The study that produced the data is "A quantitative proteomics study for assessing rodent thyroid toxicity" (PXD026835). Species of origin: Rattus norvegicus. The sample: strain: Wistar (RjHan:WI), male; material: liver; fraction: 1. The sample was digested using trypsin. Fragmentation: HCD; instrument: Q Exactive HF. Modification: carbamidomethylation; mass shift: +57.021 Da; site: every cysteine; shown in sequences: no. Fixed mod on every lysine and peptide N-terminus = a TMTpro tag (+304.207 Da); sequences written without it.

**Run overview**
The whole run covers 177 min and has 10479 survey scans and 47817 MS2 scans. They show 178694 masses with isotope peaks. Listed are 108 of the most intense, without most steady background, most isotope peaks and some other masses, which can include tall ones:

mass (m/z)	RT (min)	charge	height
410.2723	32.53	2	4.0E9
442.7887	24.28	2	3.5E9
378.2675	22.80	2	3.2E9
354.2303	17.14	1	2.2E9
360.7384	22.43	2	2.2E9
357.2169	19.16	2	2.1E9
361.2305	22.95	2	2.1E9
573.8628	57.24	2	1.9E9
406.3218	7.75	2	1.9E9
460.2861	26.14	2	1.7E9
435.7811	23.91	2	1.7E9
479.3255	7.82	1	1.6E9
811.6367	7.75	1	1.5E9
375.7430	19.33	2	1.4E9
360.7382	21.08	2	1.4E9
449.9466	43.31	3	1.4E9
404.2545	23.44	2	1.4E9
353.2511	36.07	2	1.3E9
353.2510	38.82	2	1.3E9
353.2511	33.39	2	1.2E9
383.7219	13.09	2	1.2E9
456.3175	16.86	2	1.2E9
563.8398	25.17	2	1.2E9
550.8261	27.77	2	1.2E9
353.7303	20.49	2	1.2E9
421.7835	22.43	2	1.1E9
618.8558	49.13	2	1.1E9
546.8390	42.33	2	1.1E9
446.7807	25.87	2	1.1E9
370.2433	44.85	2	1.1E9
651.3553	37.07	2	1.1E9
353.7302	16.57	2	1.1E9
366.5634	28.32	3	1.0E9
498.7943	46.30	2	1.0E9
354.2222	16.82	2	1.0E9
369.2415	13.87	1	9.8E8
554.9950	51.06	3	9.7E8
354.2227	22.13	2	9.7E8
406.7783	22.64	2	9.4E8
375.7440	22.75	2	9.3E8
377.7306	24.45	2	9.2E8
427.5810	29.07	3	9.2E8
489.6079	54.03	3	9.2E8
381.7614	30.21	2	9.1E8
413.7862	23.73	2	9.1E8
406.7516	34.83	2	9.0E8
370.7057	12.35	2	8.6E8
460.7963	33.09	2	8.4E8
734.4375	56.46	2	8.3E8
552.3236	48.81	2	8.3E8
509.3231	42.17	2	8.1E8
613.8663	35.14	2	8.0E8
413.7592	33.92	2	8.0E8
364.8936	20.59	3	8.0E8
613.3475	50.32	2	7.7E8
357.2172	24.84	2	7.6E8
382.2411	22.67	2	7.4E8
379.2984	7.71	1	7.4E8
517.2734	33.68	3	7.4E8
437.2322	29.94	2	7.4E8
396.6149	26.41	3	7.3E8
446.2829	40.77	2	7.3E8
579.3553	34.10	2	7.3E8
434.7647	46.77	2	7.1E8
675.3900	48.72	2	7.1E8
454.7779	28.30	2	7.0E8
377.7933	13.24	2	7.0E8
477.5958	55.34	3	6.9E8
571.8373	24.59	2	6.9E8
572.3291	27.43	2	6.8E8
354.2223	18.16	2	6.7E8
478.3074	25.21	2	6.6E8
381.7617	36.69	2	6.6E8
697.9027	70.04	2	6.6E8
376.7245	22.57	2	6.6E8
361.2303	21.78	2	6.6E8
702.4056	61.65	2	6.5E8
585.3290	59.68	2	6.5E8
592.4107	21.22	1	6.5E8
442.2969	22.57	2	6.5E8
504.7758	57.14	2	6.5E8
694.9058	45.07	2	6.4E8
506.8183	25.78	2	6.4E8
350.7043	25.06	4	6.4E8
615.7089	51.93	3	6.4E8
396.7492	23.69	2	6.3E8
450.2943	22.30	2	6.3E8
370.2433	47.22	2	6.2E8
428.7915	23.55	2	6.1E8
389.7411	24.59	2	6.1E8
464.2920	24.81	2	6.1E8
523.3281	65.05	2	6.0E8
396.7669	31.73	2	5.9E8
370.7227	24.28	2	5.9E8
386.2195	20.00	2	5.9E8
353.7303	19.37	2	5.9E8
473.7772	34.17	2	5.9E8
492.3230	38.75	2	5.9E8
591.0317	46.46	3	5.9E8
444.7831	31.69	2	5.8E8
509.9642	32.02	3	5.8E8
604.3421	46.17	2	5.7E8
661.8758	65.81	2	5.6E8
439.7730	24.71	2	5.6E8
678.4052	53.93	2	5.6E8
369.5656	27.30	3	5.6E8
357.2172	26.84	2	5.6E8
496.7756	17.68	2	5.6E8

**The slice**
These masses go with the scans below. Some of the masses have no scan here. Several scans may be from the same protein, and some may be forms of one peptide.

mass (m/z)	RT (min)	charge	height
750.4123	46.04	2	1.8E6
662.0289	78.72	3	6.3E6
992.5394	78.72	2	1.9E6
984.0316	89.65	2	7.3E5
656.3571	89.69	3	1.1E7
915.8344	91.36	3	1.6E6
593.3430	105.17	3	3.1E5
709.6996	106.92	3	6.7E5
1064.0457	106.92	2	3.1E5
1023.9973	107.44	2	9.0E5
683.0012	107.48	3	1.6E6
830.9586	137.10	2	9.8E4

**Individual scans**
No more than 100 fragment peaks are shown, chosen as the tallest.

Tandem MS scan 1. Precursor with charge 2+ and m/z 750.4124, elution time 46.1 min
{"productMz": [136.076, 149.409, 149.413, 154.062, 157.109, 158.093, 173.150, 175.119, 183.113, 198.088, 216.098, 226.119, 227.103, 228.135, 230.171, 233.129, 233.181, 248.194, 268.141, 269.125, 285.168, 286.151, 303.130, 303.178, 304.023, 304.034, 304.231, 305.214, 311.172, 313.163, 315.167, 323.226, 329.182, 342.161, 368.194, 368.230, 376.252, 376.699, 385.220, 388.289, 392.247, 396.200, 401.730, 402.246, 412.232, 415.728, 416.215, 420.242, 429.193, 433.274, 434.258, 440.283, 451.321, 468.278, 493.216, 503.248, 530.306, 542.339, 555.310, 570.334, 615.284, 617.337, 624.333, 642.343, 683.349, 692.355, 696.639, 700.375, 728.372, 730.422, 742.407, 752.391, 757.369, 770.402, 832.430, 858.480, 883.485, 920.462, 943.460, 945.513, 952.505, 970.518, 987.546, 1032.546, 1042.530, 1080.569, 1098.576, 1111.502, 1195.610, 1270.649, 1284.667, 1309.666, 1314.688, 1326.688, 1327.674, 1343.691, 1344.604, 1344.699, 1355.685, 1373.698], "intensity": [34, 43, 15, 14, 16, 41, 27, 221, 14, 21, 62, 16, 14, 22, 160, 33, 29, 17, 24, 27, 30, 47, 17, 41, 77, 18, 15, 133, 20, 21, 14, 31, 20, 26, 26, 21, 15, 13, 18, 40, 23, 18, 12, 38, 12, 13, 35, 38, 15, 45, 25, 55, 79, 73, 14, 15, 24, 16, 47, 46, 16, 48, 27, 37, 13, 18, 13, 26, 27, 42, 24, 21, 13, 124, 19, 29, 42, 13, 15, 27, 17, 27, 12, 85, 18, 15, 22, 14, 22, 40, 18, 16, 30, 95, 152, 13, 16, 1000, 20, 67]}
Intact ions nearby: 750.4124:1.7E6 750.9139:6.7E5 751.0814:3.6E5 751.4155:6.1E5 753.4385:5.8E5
Match: YSSQLSQVQR
Match confidence: confident
Peak labels:
* 136.08 = imm(Y)
* 157.11 = y1-H2O
* 158.09 = y1-NH3
* 175.12 = y1
* 285.17 = y2-H2O
* 286.15 = y2-NH3
* 303.13 = int SSQ
* 303.18 = y2
* 305.21 = intact tag
* 311.17 = int SQL-H2O
* 315.17 = int SQV
* 329.18 = int SQL
* 385.22 = y3-NH3
* 402.25 = y3
* 416.22 = int SSQL
* 440.28 = a1
* 468.28 = b1
* 530.31 = y4
* 555.31 = b2
* 617.34 = y5
* 624.33 = b3-H2O
* 642.34 = b3
* 730.42 = y6
* 742.41 = a4
* 752.39 = b4-H2O
* 770.40 = b4
* 858.48 = y7
* 883.49 = b5
* 945.51 = y8
* 952.51 = b6-H2O
* 970.52 = b6
* 1032.55 = y9
* 1080.57 = b7-H2O
* 1098.58 = b7

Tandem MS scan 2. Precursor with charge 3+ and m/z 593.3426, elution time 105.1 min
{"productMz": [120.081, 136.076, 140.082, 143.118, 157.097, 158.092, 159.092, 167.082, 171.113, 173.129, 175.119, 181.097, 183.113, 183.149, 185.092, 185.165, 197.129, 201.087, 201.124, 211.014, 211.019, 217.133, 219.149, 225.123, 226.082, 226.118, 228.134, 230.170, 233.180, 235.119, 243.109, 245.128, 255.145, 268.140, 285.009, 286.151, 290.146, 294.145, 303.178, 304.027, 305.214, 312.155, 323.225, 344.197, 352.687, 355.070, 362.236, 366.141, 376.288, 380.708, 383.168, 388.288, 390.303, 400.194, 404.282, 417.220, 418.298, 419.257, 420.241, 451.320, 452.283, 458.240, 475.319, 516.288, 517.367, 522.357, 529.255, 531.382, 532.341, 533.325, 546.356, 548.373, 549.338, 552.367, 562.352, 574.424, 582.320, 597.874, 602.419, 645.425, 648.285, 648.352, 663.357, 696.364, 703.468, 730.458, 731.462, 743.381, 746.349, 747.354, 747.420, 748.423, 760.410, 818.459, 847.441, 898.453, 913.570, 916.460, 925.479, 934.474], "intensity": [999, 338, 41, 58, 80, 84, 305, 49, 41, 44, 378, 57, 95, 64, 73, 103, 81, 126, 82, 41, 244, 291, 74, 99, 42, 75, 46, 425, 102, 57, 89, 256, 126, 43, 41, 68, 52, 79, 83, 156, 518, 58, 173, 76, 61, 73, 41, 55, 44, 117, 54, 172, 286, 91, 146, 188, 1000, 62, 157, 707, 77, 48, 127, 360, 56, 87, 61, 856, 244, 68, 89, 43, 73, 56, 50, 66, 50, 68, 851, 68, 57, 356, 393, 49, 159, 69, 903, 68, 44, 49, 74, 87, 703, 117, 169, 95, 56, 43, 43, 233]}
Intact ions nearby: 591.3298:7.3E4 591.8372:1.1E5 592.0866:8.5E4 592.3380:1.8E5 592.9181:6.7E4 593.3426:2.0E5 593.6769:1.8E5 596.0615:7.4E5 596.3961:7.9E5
Match: LLAELSSPFVNQR
Match confidence: confident
Peak labels:
* 120.08 = imm(F)
* 157.10 = int SP-CO
* 158.09 = y1-NH3
* 167.08 = int SP-H2O
* 173.13 = int LS-CO
* 175.12 = y1
* 183.11 = int LS-H2O
* 185.09 = int SP
* 201.09 = int AE
* 201.12 = int LS
* 217.13 = int PF-CO
* 243.11 = int NQ
* 245.13 = int PF
* 286.15 = y2-NH3
* 303.18 = y2
* 305.21 = intact tag
* 344.20 = int PFV
* 380.71 = y6(2+)
* 390.30 = a1
* 400.19 = y3-NH3
* 417.22 = y3
* 418.30 = b1
* 458.24 = int PFVN
* 516.29 = y4
* 531.38 = b2
* 574.42 = a3
* 602.42 = b3
* 663.36 = y5
* 703.47 = a4
* 731.46 = b4
* 743.38 = y6-NH3
* 760.41 = y6
* 847.44 = y7
* 913.57 = b6-H2O
* 916.46 = y8-H2O
* 934.47 = y8

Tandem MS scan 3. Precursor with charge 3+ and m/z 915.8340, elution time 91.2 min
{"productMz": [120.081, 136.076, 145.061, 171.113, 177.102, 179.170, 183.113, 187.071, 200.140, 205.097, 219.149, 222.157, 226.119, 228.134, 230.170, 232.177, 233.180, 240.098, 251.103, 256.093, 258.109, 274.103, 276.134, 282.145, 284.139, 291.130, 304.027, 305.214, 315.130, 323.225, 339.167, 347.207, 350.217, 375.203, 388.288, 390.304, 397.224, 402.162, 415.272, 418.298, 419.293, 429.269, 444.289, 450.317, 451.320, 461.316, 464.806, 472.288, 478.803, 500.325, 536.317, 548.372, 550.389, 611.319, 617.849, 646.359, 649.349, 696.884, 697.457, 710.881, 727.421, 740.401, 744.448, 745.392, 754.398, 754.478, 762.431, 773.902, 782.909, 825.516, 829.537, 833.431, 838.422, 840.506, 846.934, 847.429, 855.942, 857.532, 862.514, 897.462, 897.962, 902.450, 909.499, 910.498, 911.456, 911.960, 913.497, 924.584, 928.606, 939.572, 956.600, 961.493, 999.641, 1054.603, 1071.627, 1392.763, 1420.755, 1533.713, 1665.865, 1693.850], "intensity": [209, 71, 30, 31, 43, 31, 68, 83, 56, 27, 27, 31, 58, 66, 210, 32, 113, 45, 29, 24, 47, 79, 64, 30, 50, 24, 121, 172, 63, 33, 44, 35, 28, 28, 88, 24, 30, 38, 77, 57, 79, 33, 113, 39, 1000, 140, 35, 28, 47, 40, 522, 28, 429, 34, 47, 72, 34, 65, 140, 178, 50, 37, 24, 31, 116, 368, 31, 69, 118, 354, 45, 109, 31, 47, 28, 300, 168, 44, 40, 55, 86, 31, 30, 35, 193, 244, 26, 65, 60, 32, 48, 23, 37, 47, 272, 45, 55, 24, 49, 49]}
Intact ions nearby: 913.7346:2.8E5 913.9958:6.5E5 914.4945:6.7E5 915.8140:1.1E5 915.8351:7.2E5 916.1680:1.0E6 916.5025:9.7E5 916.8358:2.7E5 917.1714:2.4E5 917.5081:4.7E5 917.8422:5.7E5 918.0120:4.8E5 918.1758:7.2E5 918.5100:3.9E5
Match: RPWLVDYGESGEQVAGFVK
Match confidence: confident
Peak labels:
* 120.08 = imm(F)
* 136.08 = imm(Y)
* 145.06 = int SG
* 171.11 = int VA
* 177.10 = int GF-CO
* 187.07 = int GE
* 200.14 = int QV-CO
* 205.10 = int GF
* 228.13 = int QV
* 240.10 = int EQ-H2O
* 256.09 = int GES-H2O
* 258.11 = int EQ
* 274.10 = int GES
* 276.13 = int AGF
* 284.14 = int PW
* 305.21 = intact tag
* 315.13 = int GEQ
* 375.20 = int VAGF
* 397.22 = int PWL
* 402.16 = int SGEQ
* 429.27 = b4(2+)
* 451.32 = y1
* 461.32 = b1
* 478.80 = b5(2+)
* 536.32 = b6(2+)
* 550.39 = y2
* 611.32 = int PWLVD
* 617.85 = b7(2+)
* 646.36 = b8(2+)
* 697.46 = y3
* 710.88 = b9(2+)
* 727.42 = b3-NH3
* 744.45 = b3
* 745.39 = b10-H2O(2+)
* 754.40 = b10(2+)
* 754.48 = y4
* 773.90 = b11-H2O(2+)
* 782.91 = b11(2+)
* 825.52 = y5
* 829.54 = a4
* 838.42 = b12-H2O(2+)
* 840.51 = b4-NH3
* 847.43 = b12(2+)
* 857.53 = b4
* 902.45 = b13-H2O(2+)
* 911.46 = b13(2+)
* 911.96 = b13(2+) isotope
* 924.58 = y6
* 928.61 = a5
* 939.57 = b5-NH3
* 956.60 = b5
* 1054.60 = b6-NH3
* 1071.63 = b6
* 1392.76 = a9
* 1420.76 = b9
* 1665.87 = a12
* 1693.85 = b12

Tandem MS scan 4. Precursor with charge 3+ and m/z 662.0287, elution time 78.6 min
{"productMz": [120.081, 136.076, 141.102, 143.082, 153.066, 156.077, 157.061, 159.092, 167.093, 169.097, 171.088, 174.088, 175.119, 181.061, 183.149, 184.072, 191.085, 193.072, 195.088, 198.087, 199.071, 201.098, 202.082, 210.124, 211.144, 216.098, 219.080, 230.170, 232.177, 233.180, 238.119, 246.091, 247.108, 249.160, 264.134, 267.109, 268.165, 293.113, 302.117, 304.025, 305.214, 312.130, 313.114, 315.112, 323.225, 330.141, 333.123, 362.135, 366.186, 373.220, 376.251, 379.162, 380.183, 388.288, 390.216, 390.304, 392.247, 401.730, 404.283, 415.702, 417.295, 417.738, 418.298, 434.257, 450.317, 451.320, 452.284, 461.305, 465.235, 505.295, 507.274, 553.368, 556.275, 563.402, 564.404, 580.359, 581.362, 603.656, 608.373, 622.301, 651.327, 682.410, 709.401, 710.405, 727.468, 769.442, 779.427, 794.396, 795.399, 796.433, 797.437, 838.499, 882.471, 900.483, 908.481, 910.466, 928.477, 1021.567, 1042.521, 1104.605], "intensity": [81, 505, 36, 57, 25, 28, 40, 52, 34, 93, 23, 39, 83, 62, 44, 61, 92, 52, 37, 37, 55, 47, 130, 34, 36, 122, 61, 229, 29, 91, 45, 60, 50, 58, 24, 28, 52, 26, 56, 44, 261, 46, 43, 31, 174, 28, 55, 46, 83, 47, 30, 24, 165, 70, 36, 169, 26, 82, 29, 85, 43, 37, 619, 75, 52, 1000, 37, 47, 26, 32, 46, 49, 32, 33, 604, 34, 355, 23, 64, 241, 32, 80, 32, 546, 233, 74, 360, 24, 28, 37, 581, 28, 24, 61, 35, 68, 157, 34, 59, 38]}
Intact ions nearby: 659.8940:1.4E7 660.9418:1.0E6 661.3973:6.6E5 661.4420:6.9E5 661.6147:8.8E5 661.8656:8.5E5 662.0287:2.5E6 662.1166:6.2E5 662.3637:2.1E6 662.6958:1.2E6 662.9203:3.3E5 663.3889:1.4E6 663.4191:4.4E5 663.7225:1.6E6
Match: LYESMNSQYLK
Match confidence: confident
Peak labels:
* 136.08 = imm(Y)
* 174.09 = int NS-CO
* 184.07 = int NS-H2O
* 191.09 = int SM-CO
* 198.09 = int SQ-H2O
* 202.08 = int NS
* 216.10 = int SQ
* 219.08 = int SM
* 246.09 = int MN
* 293.11 = int YE
* 305.21 = intact tag
* 312.13 = int NSQ-H2O
* 315.11 = int SMN-H2O
* 330.14 = int NSQ
* 333.12 = int SMN
* 379.16 = int SQY
* 390.30 = a1
* 418.30 = b1
* 451.32 = y1
* 553.37 = a2
* 564.40 = y2
* 581.36 = b2
* 682.41 = a3
* 710.41 = b3
* 727.47 = y3
* 769.44 = a4
* 779.43 = b4-H2O
* 797.44 = b4
* 838.50 = y4-NH3
* 900.48 = a5
* 910.47 = b5-H2O
* 928.48 = b5
* 1042.52 = b6

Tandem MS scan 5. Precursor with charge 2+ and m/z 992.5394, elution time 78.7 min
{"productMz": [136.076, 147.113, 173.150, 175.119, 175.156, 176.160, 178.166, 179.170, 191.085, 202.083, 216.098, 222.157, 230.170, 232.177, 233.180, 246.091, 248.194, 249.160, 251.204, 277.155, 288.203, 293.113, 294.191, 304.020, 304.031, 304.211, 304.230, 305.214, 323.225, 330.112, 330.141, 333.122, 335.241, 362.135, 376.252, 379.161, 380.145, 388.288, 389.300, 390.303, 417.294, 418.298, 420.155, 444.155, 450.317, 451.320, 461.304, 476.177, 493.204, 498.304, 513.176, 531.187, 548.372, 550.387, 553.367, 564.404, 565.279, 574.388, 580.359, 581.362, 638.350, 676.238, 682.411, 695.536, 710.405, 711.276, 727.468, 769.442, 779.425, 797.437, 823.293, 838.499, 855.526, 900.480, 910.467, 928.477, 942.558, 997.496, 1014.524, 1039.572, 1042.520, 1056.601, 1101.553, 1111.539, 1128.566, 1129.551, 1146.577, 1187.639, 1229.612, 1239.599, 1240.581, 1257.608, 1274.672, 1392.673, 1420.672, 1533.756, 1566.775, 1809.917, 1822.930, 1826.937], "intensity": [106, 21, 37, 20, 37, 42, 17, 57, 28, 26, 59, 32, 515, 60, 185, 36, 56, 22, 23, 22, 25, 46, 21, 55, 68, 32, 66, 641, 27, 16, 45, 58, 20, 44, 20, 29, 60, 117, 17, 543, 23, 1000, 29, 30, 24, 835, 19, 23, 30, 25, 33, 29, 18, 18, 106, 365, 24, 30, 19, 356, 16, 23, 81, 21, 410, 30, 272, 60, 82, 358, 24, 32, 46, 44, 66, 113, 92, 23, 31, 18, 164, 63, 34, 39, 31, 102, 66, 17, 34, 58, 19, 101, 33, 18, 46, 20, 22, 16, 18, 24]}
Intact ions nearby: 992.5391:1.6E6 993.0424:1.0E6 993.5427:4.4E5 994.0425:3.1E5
Same neutral mass as scan 4, at another charge and at about the same time. The peaks in common include scan 4's b2, b3, b4, b5, b6, y1, y2 and y3.
Match: LYESMNSQYLK
Match confidence: confident
Peak labels:
* 136.08 = imm(Y)
* 202.08 = int NS
* 216.10 = int SQ
* 246.09 = int MN
* 249.16 = int YL-CO
* 277.16 = int YL
* 293.11 = int YE
* 305.21 = intact tag
* 330.14 = int NSQ
* 333.12 = int SMN
* 362.14 = int YES-H2O
* 379.16 = int SQY
* 380.15 = int YES
* 390.30 = a1
* 418.30 = b1
* 420.16 = int SMNS
* 451.32 = y1
* 493.20 = int NSQY
* 553.37 = a2
* 564.40 = y2
* 581.36 = b2
* 682.41 = a3
* 710.41 = b3
* 727.47 = y3
* 769.44 = a4
* 779.43 = b4-H2O
* 797.44 = b4
* 838.50 = y4-NH3
* 855.53 = y4
* 900.48 = a5
* 910.47 = b5-H2O
* 928.48 = b5
* 942.56 = y5
* 1014.52 = a6
* 1039.57 = y6-NH3
* 1042.52 = b6
* 1056.60 = y6
* 1101.55 = a7
* 1111.54 = b7-H2O
* 1129.55 = b7
* 1187.64 = y7
* 1229.61 = a8
* 1239.60 = b8-H2O
* 1240.58 = b8-NH3
* 1257.61 = b8
* 1274.67 = y8
* 1392.67 = a9
* 1420.67 = b9
* 1533.76 = b10
* 1566.78 = y10

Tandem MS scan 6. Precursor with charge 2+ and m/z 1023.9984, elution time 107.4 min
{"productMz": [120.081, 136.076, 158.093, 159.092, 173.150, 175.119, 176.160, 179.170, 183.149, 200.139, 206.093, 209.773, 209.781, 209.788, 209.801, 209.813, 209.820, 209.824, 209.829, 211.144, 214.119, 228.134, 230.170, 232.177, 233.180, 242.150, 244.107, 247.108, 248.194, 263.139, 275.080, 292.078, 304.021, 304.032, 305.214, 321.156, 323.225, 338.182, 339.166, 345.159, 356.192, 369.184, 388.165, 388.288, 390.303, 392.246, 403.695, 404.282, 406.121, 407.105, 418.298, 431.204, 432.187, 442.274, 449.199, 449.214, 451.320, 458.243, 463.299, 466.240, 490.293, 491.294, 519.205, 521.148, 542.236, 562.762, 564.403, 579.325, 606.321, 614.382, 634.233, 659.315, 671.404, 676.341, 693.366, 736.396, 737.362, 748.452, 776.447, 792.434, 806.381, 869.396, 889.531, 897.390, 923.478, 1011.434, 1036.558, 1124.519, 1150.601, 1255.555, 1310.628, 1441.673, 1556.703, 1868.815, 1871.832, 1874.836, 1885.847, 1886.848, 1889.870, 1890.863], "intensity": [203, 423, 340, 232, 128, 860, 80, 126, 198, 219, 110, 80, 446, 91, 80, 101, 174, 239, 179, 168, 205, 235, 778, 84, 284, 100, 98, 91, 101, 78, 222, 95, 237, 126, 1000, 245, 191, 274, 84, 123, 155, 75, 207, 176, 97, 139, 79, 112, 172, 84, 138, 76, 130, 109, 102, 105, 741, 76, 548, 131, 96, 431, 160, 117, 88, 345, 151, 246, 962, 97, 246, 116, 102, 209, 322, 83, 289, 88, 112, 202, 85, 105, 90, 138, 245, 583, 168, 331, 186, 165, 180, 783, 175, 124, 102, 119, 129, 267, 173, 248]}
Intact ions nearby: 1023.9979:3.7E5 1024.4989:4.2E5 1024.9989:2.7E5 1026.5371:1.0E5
Match: WDMCNLMVNLQYR
Match confidence: confident
Peak labels:
* 136.08 = imm(Y)
* 158.09 = y1-NH3
* 159.09 = imm(W)
* 175.12 = y1
* 200.14 = int NL-CO
* 214.12 = int VN
* 228.13 = int NL
* 242.15 = int LQ
* 275.08 = int CN
* 292.08 = int MC
* 305.21 = intact tag
* 321.16 = y2-NH3
* 338.18 = y2
* 345.16 = int MVN
* 356.19 = int NLQ
* 388.17 = int CNL
* 406.12 = int MCN
* 407.11 = int DMC
* 449.21 = y3-NH3
* 458.24 = int NLMV
* 463.30 = a1
* 466.24 = y3
* 491.29 = b1
* 519.21 = int MCNL
* 521.15 = int DMCN
* 579.33 = y4
* 606.32 = b2
* 676.34 = y5-NH3
* 693.37 = y5
* 737.36 = b3
* 792.43 = y6
* 869.40 = a4
* 897.39 = b4
* 923.48 = y7
* 1011.43 = b5
* 1036.56 = y8
* 1124.52 = b6
* 1150.60 = y9
* 1255.56 = b7
* 1310.63 = y10
* 1441.67 = y11
* 1556.70 = y12

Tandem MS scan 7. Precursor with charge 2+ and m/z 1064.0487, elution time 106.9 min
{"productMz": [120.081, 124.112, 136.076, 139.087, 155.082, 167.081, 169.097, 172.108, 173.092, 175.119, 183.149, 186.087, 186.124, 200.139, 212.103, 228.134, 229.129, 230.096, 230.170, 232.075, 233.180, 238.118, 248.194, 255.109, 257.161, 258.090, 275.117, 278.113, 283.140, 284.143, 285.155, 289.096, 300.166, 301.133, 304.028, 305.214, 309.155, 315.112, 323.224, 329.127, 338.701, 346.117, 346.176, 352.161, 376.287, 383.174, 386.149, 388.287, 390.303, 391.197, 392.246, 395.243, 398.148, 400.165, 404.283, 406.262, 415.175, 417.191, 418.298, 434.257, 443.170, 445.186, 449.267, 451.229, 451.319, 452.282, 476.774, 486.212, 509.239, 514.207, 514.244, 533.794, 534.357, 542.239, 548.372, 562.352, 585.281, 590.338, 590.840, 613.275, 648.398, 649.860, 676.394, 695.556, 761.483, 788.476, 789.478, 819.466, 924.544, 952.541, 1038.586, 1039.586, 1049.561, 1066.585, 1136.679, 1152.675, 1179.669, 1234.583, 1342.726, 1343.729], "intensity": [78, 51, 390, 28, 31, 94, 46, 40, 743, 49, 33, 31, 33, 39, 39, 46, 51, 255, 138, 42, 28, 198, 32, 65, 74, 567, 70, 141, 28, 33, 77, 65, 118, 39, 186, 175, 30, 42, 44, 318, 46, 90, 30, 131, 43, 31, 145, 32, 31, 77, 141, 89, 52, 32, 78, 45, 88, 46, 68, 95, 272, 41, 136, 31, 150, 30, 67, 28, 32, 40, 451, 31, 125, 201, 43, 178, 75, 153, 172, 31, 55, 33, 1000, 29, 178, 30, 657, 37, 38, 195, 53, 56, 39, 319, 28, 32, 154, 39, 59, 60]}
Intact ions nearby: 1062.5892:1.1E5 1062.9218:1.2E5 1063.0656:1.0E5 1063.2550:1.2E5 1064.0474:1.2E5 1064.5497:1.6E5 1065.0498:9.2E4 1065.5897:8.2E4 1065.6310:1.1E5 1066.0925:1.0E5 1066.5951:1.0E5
Match: SGLNIYNLYAPCAGGVPG
Match confidence: confident
Peak labels:
* 136.08 = imm(Y)
* 155.08 = y2-H2O
* 173.09 = y2
* 186.09 = int AGG
* 285.16 = int GLN
* 289.10 = int CAG
* 305.21 = intact tag
* 329.13 = int APC
* 346.12 = int CAGG
* 386.15 = int PCAG
* 391.20 = int NIY
* 392.25 = b1
* 400.17 = int APCA
* 443.17 = int PCAGG
* 449.27 = b2
* 534.36 = a3
* 542.24 = int PCAGGV
* 562.35 = b3
* 648.40 = a4
* 676.39 = b4
* 761.48 = a5
* 789.48 = b5
* 924.54 = a6
* 952.54 = b6
* 1038.59 = a7
* 1039.59 = a7 isotope
* 1049.56 = b7-NH3
* 1066.59 = b7
* 1179.67 = b8
* 1342.73 = b9
* 1343.73 = b9 isotope

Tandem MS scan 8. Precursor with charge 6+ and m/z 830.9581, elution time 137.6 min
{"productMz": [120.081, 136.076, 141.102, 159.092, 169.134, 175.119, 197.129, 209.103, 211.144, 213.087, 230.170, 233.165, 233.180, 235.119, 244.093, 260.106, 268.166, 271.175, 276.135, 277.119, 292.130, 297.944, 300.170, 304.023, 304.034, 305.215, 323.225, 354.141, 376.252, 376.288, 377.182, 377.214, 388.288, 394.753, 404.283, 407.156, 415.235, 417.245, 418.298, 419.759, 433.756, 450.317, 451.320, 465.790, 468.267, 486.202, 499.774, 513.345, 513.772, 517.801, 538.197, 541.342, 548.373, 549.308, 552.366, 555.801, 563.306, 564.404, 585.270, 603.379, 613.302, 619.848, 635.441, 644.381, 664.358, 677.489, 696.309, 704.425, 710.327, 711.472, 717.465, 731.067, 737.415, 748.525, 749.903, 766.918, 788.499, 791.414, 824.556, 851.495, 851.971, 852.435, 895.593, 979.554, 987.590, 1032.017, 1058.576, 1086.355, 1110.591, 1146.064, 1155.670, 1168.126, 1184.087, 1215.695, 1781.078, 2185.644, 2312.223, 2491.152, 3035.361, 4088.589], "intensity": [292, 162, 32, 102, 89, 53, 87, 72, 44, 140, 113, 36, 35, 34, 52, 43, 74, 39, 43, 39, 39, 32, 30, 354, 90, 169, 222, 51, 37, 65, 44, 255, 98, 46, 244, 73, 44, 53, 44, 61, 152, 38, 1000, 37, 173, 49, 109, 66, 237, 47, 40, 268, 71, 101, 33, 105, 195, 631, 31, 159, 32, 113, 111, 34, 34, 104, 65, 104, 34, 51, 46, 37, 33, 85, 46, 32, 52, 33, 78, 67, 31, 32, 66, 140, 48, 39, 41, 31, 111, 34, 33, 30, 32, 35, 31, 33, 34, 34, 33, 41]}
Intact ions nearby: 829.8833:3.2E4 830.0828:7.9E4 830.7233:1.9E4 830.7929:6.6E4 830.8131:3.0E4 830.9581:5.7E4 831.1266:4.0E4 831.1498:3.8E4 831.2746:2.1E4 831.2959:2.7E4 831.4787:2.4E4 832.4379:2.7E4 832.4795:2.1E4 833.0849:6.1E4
Match: no peptide assigned

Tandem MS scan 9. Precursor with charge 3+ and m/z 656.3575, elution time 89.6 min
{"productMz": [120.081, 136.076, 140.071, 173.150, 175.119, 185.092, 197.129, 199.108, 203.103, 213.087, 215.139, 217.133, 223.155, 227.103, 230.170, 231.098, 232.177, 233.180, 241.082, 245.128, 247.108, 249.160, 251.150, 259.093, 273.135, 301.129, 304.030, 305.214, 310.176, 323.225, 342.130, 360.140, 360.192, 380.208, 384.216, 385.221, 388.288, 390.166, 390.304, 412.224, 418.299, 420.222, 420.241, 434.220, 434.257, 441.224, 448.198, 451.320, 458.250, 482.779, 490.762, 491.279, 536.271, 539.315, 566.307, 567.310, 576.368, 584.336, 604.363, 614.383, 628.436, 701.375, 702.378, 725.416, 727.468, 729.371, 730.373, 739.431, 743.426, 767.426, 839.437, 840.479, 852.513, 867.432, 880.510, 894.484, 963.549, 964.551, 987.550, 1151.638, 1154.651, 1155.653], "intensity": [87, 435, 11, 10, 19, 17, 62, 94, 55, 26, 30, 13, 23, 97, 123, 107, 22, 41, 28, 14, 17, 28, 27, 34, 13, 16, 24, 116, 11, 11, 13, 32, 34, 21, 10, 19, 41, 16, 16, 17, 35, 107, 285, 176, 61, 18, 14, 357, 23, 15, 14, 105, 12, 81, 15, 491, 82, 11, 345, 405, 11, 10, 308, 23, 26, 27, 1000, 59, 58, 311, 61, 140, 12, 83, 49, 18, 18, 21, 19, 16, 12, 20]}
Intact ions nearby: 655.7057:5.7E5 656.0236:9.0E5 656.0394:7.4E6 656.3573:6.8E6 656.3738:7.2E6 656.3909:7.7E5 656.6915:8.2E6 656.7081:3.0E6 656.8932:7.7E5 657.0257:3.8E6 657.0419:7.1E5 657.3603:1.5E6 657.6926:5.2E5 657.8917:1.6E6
Match: DFYHLFPEYK
Match confidence: confident
Peak labels:
* 120.08 = imm(F)
* 136.08 = imm(Y)
* 199.11 = int PE-CO
* 217.13 = int FP-CO
* 223.16 = int HL-CO
* 227.10 = int PE
* 245.13 = int FP
* 251.15 = int HL
* 273.14 = int YH-CO
* 301.13 = int YH
* 305.21 = intact tag
* 390.17 = int PEY
* 420.24 = b1
* 434.22 = b4(2+)
* 448.20 = int FYH
* 451.32 = y1
* 490.76 = b5(2+)
* 539.32 = a2
* 567.31 = b2
* 614.38 = y2
* 702.38 = a3
* 725.42 = y3-H2O
* 730.37 = b3
* 743.43 = y3
* 839.44 = a4
* 840.48 = y4
* 867.43 = b4
* 987.55 = y5
Likely also present: EGLYITEEIYK, 3+, precursor 656.04. Ions: b2 491.28, b3 604.36, y3 727.47, b4 767.43, b5 880.51

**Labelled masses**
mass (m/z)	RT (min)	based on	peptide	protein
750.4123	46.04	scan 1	YSSQLSQVQR	-
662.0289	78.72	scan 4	LYESMNSQYLK	Ctsa
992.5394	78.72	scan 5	LYESMNSQYLK	Ctsa
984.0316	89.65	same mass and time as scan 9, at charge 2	DFYHLFPEYK	Ctsa
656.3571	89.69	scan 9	DFYHLFPEYK	Ctsa
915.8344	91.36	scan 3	RPWLVDYGESGEQVAGFVK	Ctsa
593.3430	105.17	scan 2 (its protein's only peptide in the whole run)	LLAELSSPFVNQR	Tlcd4 (rests on one peptide)
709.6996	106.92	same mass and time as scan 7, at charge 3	SGLNIYNLYAPCAGGVPG	Ctsa
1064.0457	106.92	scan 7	SGLNIYNLYAPCAGGVPG	Ctsa
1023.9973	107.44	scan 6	WDMCNLMVNLQYR	Ctsa
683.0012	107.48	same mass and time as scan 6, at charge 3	WDMCNLMVNLQYR	Ctsa
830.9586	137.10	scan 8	unknown	-

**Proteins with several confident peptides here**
- Scans 3, 4, 5, 6, 7 and 9: 5 peptides of Carboxypeptidase (Ctsa, A6JXC2). These scans cover residues 172-181, 283-300, 372-384, 386-396 and 437-455 of its 493 residues.